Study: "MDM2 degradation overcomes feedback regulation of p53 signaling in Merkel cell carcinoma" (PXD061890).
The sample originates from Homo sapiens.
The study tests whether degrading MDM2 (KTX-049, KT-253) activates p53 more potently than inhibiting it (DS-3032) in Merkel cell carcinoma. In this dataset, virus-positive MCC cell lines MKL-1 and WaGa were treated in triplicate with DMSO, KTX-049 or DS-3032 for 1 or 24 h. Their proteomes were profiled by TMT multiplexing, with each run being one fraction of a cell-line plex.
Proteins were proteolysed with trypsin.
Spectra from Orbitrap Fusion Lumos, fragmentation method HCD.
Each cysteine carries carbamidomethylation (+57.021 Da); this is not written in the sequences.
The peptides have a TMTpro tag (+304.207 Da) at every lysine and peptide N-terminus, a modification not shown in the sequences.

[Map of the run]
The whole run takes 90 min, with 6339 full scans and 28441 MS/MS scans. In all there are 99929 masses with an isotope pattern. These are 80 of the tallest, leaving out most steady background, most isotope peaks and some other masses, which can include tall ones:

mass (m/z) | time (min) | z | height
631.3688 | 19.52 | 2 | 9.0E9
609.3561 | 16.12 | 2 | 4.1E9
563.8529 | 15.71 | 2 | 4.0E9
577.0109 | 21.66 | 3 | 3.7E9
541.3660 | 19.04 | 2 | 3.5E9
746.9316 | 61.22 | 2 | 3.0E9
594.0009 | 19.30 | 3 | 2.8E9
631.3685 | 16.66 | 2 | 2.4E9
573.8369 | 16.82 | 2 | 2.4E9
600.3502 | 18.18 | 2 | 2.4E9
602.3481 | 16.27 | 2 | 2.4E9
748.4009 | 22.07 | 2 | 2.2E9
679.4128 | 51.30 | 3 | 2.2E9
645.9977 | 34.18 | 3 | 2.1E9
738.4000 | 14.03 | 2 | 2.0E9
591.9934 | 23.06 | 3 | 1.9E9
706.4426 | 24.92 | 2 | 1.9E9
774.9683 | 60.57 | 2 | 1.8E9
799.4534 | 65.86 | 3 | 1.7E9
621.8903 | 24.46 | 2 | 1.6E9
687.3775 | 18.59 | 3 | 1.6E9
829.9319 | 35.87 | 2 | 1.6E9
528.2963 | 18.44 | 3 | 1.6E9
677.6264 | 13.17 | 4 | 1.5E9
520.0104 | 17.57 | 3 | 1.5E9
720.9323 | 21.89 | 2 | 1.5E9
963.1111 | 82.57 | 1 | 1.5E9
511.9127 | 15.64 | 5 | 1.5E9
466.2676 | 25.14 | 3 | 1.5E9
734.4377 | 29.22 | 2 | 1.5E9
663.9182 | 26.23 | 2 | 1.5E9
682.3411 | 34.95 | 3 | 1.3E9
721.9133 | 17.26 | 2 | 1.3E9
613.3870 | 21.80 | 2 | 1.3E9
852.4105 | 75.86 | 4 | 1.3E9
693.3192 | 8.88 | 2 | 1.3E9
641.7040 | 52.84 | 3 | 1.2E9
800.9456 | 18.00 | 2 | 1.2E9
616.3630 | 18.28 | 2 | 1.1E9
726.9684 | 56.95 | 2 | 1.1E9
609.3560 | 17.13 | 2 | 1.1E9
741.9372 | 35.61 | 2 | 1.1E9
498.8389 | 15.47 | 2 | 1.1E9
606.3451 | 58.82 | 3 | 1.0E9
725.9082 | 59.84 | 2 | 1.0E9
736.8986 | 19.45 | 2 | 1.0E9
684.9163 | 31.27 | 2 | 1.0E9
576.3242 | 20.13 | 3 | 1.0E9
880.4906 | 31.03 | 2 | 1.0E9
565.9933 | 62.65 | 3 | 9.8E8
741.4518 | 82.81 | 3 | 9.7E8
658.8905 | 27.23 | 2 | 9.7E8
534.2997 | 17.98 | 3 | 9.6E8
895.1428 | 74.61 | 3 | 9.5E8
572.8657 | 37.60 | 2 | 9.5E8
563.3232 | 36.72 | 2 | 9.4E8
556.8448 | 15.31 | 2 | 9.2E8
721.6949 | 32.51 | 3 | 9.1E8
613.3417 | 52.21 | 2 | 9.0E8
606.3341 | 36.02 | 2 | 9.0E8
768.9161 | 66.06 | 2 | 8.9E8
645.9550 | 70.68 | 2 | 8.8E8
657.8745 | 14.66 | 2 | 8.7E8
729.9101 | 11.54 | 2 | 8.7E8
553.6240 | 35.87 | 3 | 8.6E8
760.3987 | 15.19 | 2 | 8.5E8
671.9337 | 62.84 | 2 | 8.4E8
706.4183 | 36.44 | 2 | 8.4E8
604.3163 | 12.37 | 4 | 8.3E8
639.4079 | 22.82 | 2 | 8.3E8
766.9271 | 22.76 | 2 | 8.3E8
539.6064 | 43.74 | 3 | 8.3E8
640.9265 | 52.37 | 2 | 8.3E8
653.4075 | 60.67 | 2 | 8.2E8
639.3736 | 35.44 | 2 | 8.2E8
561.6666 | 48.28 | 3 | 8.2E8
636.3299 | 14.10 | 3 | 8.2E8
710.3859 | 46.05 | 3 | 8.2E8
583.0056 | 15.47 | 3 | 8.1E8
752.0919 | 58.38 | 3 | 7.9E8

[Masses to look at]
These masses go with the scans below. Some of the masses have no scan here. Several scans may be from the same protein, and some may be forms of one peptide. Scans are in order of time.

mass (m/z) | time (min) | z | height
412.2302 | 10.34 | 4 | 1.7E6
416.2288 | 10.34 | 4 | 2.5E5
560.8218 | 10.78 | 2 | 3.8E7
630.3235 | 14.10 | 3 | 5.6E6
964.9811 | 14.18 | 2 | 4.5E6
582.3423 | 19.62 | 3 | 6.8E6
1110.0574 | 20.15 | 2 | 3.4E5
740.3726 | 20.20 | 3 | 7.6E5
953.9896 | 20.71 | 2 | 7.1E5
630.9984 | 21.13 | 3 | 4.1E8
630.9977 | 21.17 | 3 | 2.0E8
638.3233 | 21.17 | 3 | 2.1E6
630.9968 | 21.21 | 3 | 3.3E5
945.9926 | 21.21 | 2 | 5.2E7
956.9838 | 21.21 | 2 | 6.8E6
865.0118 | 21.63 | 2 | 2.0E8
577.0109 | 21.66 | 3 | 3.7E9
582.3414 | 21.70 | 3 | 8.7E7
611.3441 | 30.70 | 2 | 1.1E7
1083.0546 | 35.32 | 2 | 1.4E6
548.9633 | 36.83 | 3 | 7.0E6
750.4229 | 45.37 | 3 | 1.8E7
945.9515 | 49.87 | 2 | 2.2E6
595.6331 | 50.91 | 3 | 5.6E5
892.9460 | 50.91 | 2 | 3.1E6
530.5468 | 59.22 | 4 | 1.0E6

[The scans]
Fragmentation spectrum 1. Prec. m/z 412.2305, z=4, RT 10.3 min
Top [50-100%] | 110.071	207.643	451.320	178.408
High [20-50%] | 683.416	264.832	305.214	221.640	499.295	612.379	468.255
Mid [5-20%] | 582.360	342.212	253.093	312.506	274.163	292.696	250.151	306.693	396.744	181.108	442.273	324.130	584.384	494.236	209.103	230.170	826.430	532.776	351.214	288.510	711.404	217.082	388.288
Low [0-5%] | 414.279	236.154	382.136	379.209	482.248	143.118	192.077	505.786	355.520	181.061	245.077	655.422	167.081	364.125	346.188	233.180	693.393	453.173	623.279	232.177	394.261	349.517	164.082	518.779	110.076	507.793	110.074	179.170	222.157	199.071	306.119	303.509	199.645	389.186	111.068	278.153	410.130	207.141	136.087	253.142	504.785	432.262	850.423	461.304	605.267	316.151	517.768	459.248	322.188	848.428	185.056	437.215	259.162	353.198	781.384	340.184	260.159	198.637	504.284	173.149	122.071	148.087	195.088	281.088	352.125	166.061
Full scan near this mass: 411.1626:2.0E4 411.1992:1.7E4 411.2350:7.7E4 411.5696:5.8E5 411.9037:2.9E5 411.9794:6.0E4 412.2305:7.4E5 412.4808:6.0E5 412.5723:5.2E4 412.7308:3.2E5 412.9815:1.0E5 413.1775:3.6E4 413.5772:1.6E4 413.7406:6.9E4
Match: HGLAHDEMK
Confidence: high, 99%
Protein: Thyroid hormone receptor-associated protein 3 (THRAP3, Q9Y2W1)
Peak assignments: 451.320: y1, 582.360: y2, 711.404: y3, 826.430: y4, 482.248: y5^2, 517.768: y6^2, 442.273: b1, 221.640: b1^2, 499.295: b2, 250.151: b2^2, 612.379: b3, 306.693: b3^2, 683.416: b4, 342.212: b4^2, 274.163: b5^3, 468.255: b6^2, 312.506: b6^3, 532.776: b7^2, 355.520: b7^3, 693.393: y3-H2O, 459.248: b6-H2O^2, 414.279: a1, 584.384: a3, 655.422: a4, 181.108: internal-AH-CO, 209.103: internal-AH, 217.082: internal-DE-CO, 245.077: internal-DE, 253.093: internal-HD, 322.188: internal-LAH, 324.130: internal-AHD, 364.125: internal-HDE-H2O, 379.209: internal-GLAH, 382.136: internal-HDE, 437.215: internal-LAHD, 453.173: internal-AHDE, 110.071: imm. H, 305.214: whole tag

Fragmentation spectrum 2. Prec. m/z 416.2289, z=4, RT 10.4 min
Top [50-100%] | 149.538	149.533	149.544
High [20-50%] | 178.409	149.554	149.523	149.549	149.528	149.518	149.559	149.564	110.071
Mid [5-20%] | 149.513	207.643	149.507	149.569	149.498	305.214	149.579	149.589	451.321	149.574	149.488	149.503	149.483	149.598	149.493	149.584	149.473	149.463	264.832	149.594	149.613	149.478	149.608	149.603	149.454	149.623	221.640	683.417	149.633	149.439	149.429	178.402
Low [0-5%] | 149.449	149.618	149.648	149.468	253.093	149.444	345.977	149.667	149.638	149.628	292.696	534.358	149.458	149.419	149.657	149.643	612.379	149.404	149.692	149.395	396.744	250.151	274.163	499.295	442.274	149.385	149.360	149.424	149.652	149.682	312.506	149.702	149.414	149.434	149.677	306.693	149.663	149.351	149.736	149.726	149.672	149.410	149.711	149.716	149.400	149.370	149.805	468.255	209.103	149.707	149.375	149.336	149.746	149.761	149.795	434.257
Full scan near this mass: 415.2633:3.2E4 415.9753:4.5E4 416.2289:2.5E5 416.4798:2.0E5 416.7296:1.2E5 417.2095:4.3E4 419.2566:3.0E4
Compared with scan 1, the neutral mass is about 15.99 Da heavier. Recurring here: scan 1's b2^2, b3, b3^2, b4, b5^3, b6^2, b6^3 and y1.
Match: HGLAHDEM(+15.99)K
Confidence: fairly high, 90%
Protein: Thyroid hormone receptor-associated protein 3 (THRAP3, Q9Y2W1)
Peak assignments: 451.321: y1, 442.274: b1, 221.640: b1^2, 499.295: b2, 250.151: b2^2, 612.379: b3, 306.693: b3^2, 683.417: b4, 274.163: b5^3, 468.255: b6^2, 312.506: b6^3, 534.358: y2-CH4SO, 110.071: imm. H, 305.214: whole tag

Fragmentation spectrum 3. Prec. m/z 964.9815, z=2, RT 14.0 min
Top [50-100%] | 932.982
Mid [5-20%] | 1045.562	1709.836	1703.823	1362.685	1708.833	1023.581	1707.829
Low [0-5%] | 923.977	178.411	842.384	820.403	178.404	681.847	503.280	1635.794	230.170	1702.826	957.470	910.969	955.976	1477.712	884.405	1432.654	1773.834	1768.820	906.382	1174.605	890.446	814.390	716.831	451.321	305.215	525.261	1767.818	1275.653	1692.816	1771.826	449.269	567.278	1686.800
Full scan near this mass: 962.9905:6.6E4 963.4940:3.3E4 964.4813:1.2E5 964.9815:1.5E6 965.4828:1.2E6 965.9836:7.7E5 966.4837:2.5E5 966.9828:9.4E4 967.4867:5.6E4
Match: M(+15.99)DSTEPPYSQK with a sodium ion in place of a proton (+21.982 Da) (unlocalised)
Confidence: low, 40%
Protein: Elongation factor 1-alpha 1 (EEF1A1, P68104) (or a close relative), if the peptide is right
Peak assignments: 451.321: y1, 1023.581: y6, 1174.605: y7, 1275.653: y8, 1362.685: y9, 681.847: y9^2, 1477.712: y10, 567.278: b2, 906.382: b5, 503.280: b2-CH4SO, 842.384: b5-CH4SO, 932.982: parent-CH4SO^2, 955.976: parent-H2O^2, 305.215: whole tag

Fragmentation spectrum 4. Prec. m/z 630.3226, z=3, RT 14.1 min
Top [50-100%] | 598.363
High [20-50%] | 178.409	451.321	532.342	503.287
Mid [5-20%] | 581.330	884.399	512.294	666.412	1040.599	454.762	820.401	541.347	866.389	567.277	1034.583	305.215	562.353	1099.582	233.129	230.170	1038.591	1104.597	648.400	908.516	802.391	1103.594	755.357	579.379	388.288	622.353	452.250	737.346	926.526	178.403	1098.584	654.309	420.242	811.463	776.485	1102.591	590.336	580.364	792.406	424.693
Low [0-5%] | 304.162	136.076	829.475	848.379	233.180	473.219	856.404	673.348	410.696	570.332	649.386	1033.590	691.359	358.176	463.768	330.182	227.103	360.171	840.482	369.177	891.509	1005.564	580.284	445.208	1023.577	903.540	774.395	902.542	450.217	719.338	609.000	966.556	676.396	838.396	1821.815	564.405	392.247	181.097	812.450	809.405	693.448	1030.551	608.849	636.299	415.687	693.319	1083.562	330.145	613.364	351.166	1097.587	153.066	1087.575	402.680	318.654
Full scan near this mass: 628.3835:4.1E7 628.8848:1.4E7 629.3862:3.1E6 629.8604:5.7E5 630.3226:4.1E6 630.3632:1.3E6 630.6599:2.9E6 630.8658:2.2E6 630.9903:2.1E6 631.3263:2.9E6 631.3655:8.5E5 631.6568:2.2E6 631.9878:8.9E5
Match: no peptide assigned

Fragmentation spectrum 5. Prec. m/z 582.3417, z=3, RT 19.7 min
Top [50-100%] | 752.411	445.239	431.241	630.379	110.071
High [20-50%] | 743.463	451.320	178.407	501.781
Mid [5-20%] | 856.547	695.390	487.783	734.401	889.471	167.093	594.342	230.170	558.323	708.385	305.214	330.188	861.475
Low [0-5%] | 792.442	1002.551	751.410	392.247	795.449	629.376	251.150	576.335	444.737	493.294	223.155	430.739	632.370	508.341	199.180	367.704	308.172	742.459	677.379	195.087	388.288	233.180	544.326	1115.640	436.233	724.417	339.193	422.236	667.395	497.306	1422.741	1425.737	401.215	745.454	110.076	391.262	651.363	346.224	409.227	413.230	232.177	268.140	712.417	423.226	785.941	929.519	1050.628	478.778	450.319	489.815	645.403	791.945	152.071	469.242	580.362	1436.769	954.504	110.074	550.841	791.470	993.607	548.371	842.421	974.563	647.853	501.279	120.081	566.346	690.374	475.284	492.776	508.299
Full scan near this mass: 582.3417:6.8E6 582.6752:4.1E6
Match: unidentified

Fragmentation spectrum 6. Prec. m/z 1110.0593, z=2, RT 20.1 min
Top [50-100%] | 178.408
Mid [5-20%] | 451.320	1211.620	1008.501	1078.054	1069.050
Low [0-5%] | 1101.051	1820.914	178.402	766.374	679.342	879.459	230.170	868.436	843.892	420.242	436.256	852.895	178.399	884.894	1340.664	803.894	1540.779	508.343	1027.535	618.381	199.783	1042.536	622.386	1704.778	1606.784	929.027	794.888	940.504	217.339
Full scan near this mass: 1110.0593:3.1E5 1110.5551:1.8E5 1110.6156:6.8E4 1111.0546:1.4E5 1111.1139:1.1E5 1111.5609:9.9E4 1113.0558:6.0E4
Match: MNESLEPSSSSGSNGK
Confidence: high, 99%
Protein: Ras-related protein Rab-3D (RAB3D, O95716)
Peak assignments: 451.320: y1, 508.343: y2, 622.386: y3, 940.504: y7, 1027.535: y8, 1211.620: y10, 1340.664: y11, 1540.779: y13, 436.256: b1, 679.342: b3, 766.374: b4, 879.459: b5, 1008.501: b6, 1101.051: parent-H2O^2

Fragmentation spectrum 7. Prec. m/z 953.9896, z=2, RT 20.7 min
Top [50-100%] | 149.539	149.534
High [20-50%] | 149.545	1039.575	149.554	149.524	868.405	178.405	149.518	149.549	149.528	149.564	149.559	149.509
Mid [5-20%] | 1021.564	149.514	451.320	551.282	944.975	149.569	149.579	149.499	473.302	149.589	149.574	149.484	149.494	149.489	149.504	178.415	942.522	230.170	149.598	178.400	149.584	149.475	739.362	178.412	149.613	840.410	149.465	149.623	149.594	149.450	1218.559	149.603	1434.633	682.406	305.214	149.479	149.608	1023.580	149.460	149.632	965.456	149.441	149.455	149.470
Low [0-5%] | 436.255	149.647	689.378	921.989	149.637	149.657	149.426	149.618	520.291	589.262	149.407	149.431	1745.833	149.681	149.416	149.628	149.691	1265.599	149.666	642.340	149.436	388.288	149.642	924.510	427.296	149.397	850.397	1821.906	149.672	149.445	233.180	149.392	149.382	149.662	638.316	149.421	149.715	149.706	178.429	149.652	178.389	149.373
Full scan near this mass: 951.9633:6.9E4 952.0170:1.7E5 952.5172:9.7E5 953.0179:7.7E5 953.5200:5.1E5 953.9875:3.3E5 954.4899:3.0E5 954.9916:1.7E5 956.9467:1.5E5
Match: none found

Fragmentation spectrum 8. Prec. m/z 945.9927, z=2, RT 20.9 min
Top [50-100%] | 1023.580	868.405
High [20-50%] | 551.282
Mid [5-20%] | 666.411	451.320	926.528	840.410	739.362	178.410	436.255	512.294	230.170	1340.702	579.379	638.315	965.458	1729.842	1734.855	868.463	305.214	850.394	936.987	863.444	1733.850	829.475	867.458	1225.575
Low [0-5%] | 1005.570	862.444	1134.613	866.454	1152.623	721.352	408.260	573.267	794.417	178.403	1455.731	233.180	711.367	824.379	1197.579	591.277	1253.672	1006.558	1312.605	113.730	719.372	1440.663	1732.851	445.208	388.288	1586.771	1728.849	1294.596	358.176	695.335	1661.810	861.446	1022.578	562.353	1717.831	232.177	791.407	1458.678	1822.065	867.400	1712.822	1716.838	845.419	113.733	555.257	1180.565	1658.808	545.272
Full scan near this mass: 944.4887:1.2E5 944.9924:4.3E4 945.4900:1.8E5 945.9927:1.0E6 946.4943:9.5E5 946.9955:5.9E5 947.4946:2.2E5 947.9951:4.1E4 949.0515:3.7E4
Match: MDSTEPPYSQK
Confidence: high, 99%
Protein: Elongation factor 1-alpha 1 (EEF1A1, P68104) (or a close relative)
Peak assignments: 451.320: y1, 579.379: y2, 666.411: y3, 829.475: y4, 926.528: y5, 1023.580: y6, 512.294: y6^2, 1152.623: y7, 1253.672: y8, 1340.702: y9, 1455.731: y10, 436.255: b1, 551.282: b2, 638.315: b3, 739.362: b4, 868.405: b5, 965.458: b6, 1225.575: b8, 1312.605: b9, 1440.663: b10, 562.353: y2-NH3, 1005.570: y6-H2O, 1006.558: y6-NH3, 1134.613: y7-H2O, 721.352: b4-H2O, 850.394: b5-H2O, 1294.596: b9-H2O, 408.260: a1, 711.367: a4, 840.410: a5, 1197.579: a8, 936.987: parent-H2O^2, 358.176: internal-PPY, 445.208: internal-PPYS, 573.267: internal-PPYSQ, 305.214: whole tag

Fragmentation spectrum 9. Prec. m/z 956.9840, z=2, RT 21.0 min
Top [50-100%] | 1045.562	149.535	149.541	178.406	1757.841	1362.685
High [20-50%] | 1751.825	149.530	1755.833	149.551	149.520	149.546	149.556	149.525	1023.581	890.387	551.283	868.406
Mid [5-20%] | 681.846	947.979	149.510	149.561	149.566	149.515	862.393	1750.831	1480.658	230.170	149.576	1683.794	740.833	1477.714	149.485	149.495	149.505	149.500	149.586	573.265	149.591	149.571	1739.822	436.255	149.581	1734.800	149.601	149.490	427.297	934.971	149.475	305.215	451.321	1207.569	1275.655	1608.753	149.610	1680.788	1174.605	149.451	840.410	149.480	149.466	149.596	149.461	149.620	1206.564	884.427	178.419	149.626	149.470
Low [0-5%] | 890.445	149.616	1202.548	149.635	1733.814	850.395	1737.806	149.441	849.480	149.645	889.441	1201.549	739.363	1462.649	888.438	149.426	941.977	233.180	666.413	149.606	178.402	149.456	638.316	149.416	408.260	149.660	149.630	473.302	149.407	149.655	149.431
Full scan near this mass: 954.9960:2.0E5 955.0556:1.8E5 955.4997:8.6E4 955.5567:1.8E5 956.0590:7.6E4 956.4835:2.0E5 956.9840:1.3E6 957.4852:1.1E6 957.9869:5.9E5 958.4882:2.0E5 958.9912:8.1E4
Compared with scan 8, this peptide measures about 21.98 Da heavier. Recurring here: that scan's b1, b2, b3, b4, y1, y3 and y6. Shifted by that mass: scan 8's b5 to 890.387, b10 to 1462.649, y7 to 1174.605, y8 to 1275.655, y9 to 1362.685.
Match: MDSTEPPYSQK, carrying a sodium ion in place of a proton (+21.982 Da) at an undetermined site
Confidence: fairly high, 90%
Protein: Elongation factor 1-alpha 1 (EEF1A1, P68104) (or a close relative)
Peak assignments: 451.321: y1, 666.413: y3, 1023.581: y6, 1174.605: y7, 1275.655: y8, 1362.685: y9, 681.846: y9^2, 1477.714: y10, 436.255: b1, 551.283: b2, 638.316: b3, 739.363: b4, 890.387: b5, 1462.649: b10, 408.260: a1, 862.393: a5, 947.979: parent-H2O^2, 305.215: whole tag

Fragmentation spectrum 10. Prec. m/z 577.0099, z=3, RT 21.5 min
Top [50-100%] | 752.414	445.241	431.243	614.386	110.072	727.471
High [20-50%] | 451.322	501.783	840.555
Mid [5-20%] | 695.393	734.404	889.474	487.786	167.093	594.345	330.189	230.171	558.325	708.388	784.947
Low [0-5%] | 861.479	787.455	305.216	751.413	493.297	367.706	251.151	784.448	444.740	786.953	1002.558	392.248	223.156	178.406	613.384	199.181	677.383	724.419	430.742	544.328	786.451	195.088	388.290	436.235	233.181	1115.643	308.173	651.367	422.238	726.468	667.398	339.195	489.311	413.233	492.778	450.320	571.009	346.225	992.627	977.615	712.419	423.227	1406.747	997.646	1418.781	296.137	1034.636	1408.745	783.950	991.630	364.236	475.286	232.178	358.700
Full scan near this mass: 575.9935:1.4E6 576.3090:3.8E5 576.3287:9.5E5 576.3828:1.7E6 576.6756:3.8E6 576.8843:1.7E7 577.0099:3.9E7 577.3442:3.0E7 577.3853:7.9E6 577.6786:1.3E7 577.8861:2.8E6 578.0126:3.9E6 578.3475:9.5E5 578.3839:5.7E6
Match: STTTGHLIYK
Confidence: high, 99%
Protein: Elongation factor 1-alpha 1 (EEF1A1, P68104) (or a close relative)
Peak assignments: 451.322: y1, 614.386: y2, 727.471: y3, 364.236: y3^2, 840.555: y4, 977.615: y5, 489.311: y5^2, 1034.636: y6, 392.248: b1, 493.297: b2, 594.345: b3, 695.393: b4, 752.414: b5, 889.474: b6, 445.241: b6^2, 1002.558: b7, 501.783: b7^2, 1115.643: b8, 558.325: b8^2, 475.286: b2-H2O, 677.383: b4-H2O, 734.404: b5-H2O, 436.235: b6-H2O^2, 492.778: b7-H2O^2, 667.398: a4, 724.419: a5, 861.479: a6, 571.009: parent-H2O^3, 167.093: internal-GH-CO, 195.088: internal-GH, 223.156: internal-HL-CO, 251.151: internal-HL, 296.137: internal-TGH, 308.173: internal-GHL, 110.072: imm. H, 305.216: whole tag

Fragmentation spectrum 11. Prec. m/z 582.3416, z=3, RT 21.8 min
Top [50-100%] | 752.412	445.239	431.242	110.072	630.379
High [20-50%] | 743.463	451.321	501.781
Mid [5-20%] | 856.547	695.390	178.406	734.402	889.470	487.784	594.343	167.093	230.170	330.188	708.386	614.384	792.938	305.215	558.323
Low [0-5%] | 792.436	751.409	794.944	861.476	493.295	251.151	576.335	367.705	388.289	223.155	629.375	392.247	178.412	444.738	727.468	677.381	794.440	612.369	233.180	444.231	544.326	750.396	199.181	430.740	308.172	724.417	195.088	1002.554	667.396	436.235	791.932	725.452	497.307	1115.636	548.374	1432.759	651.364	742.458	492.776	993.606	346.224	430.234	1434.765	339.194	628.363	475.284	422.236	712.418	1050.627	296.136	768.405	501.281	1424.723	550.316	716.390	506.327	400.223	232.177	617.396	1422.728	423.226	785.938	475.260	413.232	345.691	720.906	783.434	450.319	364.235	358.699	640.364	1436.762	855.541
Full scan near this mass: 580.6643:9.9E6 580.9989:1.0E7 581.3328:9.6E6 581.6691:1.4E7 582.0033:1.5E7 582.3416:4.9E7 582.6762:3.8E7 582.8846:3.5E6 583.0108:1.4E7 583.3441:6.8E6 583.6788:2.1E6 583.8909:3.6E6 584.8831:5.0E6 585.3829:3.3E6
Match: not identified

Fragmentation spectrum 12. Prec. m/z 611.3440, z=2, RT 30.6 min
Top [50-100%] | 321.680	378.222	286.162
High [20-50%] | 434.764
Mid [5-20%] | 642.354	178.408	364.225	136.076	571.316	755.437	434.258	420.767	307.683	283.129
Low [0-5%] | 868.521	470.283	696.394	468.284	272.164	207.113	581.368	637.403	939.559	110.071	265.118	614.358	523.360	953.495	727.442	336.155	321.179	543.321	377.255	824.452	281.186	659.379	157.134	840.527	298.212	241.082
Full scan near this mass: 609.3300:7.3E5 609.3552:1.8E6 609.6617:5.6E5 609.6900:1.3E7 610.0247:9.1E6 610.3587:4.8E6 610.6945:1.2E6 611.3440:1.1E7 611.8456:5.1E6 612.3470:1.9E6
Match: EHALLAYT
Confidence: high, 99%
Protein: Elongation factor 1-alpha 1 (EEF1A1, P68104) (or a close relative)
Peak assignments: 283.129: y2, 434.258: b1, 571.316: b2, 642.354: b3, 755.437: b4, 378.222: b4^2, 868.521: b5, 434.764: b5^2, 939.559: b6, 470.283: b6^2, 265.118: y2-H2O, 336.155: y3-H2O, 543.321: a2, 614.358: a3, 727.442: a4, 840.527: a5, 298.212: internal-ALL, 110.071: imm. H, 136.076: imm. Y

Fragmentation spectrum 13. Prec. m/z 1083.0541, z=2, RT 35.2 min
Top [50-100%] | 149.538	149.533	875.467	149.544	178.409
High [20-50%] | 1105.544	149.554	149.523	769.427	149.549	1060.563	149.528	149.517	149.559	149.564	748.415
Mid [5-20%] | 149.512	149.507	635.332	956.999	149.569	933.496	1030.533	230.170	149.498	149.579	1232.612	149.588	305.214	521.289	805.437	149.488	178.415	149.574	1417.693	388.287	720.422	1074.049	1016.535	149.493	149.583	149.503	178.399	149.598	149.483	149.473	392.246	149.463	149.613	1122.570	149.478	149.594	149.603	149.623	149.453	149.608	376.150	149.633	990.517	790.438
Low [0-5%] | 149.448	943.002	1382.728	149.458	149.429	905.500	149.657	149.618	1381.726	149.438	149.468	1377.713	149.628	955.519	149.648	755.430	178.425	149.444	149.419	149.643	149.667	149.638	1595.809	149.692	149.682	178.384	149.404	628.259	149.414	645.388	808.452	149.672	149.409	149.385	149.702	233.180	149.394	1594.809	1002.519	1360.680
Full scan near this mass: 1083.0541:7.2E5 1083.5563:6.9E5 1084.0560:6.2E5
Match: unknown

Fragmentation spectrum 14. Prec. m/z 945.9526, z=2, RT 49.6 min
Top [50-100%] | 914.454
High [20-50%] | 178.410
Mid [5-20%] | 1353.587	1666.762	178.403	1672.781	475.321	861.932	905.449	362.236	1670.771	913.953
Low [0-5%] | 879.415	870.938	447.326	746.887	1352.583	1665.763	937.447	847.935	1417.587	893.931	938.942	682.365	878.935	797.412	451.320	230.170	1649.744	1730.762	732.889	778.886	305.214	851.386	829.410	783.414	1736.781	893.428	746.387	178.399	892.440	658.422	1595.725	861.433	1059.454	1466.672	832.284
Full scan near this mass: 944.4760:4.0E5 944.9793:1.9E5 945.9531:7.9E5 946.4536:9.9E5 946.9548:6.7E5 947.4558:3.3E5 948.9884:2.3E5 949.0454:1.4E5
Match: GIPNM(+15.99)LLSEEETES with a sodium ion in place of a proton (+21.982 Da) (unlocalised)
Confidence: low, 40%
Protein: Multifunctional methyltransferase subunit TRM112-like protein (TRMT112, Q9UI30), if the peptide is right
Peak assignments: 832.284: y7, 362.236: b1, 475.321: b2, 1352.583: y12-CH4SO, 447.326: a2, 913.953: parent-CH4SO^2, 937.447: parent-NH3^2, 305.214: whole tag

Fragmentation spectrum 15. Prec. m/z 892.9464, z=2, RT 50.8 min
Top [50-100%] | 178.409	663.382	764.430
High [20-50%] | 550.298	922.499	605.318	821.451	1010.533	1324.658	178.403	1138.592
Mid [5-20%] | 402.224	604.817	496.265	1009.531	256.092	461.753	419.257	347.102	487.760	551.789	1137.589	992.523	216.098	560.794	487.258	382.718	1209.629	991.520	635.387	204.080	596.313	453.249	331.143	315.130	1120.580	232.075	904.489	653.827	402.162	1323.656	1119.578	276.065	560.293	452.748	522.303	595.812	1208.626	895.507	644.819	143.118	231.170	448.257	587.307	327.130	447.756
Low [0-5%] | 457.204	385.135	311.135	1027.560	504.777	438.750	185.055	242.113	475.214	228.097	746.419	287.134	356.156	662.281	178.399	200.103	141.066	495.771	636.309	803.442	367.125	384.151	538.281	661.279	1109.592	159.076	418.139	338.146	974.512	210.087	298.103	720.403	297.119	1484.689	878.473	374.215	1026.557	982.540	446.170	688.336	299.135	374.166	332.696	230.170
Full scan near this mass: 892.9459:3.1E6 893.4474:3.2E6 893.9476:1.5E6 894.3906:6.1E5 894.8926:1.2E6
Match: NMITGTSQADCAVL
Confidence: high, 99%
Protein: Elongation factor 1-alpha 1 (EEF1A1, P68104) (or a close relative)
Peak assignments: 231.170: y2, 419.257: b1, 550.298: b2, 663.382: b3, 764.430: b4, 821.451: b5, 922.499: b6, 1009.531: b7, 1137.589: b8, 1208.626: b9, 1323.656: b10, 746.419: b4-H2O, 803.442: b5-H2O, 904.489: b6-H2O, 991.520: b7-H2O, 1119.578: b8-H2O, 522.303: a2, 635.387: a3, 1109.592: a8, 287.134: internal-SQA, 315.130: internal-QAD, 331.143: internal-CAV, 347.102: internal-ADC, 374.166: internal-GTSQ, 402.162: internal-SQAD, 418.139: internal-ADCA, 446.170: internal-DCAV, 1010.533: b7 isotope, 1120.580: b8-H2O isotope

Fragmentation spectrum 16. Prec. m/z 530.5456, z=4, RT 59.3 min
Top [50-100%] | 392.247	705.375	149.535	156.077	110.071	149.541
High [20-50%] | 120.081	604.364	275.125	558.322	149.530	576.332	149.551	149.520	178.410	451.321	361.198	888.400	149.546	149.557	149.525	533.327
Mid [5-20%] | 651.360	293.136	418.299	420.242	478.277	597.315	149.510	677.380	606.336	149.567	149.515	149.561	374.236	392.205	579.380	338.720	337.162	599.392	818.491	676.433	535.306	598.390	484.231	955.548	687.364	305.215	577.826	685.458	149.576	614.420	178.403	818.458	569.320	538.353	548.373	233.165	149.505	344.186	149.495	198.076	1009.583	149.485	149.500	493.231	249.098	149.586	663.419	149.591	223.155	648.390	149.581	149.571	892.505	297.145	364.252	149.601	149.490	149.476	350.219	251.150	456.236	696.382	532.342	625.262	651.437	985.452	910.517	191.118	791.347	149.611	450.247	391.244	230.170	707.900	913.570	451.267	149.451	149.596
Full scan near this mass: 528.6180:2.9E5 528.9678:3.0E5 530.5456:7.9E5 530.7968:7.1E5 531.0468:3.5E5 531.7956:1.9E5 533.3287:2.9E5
Match: SPSELFAQHIVTIVHH
Confidence: high, 99%
Protein: Thyroid hormone receptor-associated protein 3 (THRAP3, Q9Y2W1)
Peak assignments: 156.077: y1, 293.136: y2, 392.205: y3, 606.336: y5, 818.491: y7, 955.548: y8, 478.277: y8^2, 577.826: y10^2, 651.360: y11^2, 392.247: b1, 576.332: b3, 705.375: b4, 818.458: b5, 275.125: y2-H2O, 558.322: b3-H2O, 687.364: b4-H2O, 364.252: a1, 677.380: a4, 337.162: internal-AQH, 350.219: internal-HIV, 450.247: internal-AQHI, 451.267: internal-HIVT, 484.231: internal-FAQH, 110.071: imm. H, 120.081: imm. F, 305.215: whole tag

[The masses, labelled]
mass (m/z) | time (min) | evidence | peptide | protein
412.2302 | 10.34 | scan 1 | HGLAHDEMK | THRAP3
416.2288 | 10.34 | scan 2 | HGLAHDEM(+15.99)K | THRAP3
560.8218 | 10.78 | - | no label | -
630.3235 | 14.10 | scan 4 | no label | -
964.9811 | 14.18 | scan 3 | M(+15.99)DSTEPPYSQK with a sodium ion in place of a proton (+21.982 Da); the site is not settled (only a guess) | EEF1A1 (or a close relative), if the peptide is right
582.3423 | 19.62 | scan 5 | no label | -
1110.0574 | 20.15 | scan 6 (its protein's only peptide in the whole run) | MNESLEPSSSSGSNGK | RAB3D (rests on one peptide)
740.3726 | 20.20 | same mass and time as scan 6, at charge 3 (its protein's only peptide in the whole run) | MNESLEPSSSSGSNGK | RAB3D (rests on one peptide)
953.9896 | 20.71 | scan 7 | no label | -
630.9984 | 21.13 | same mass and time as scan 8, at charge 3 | MDSTEPPYSQK | EEF1A1 (or a close relative)
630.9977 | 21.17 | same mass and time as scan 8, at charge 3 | MDSTEPPYSQK | EEF1A1 (or a close relative)
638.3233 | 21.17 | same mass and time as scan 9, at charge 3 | MDSTEPPYSQK with a sodium ion in place of a proton (+21.982 Da); the site is not settled | EEF1A1 (or a close relative)
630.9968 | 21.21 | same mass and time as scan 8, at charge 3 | MDSTEPPYSQK | EEF1A1 (or a close relative)
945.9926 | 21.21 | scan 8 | MDSTEPPYSQK | EEF1A1 (or a close relative)
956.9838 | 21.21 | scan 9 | MDSTEPPYSQK + a sodium ion in place of a proton (+21.982 Da) (site open) | EEF1A1 (or a close relative)
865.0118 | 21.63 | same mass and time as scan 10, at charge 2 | STTTGHLIYK | EEF1A1 (or a close relative)
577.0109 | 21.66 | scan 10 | STTTGHLIYK | EEF1A1 (or a close relative)
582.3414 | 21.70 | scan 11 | no label | -
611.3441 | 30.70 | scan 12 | EHALLAYT | EEF1A1 (or a close relative)
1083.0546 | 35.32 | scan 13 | no label | -
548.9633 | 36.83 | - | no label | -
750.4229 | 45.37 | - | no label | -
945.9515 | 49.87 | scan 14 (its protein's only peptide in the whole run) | GIPNM(+15.99)LLSEEETES plus a sodium ion in place of a proton (+21.982 Da), site not determined (only a guess) | TRMT112, if the peptide is right (rests on one peptide)
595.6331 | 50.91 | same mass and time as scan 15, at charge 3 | NMITGTSQADCAVL | EEF1A1 (or a close relative)
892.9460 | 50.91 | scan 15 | NMITGTSQADCAVL | EEF1A1 (or a close relative)
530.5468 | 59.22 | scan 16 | SPSELFAQHIVTIVHH | THRAP3

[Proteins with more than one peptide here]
- Scans 1, 2 and 16: 2 peptides of Thyroid hormone receptor-associated protein 3 (THRAP3, Q9Y2W1). These scans cover residues 622-637 and 689-697 of its 955 residues.
- Scans 8, 9, 10, 12 and 15: 4 peptides of Elongation factor 1-alpha 1 (EEF1A1, P68104). These scans cover residues 21-30, 101-114, 135-142 and 155-165 of its 462 residues. Each could also come from a close relative. Scan 3 may belong here too.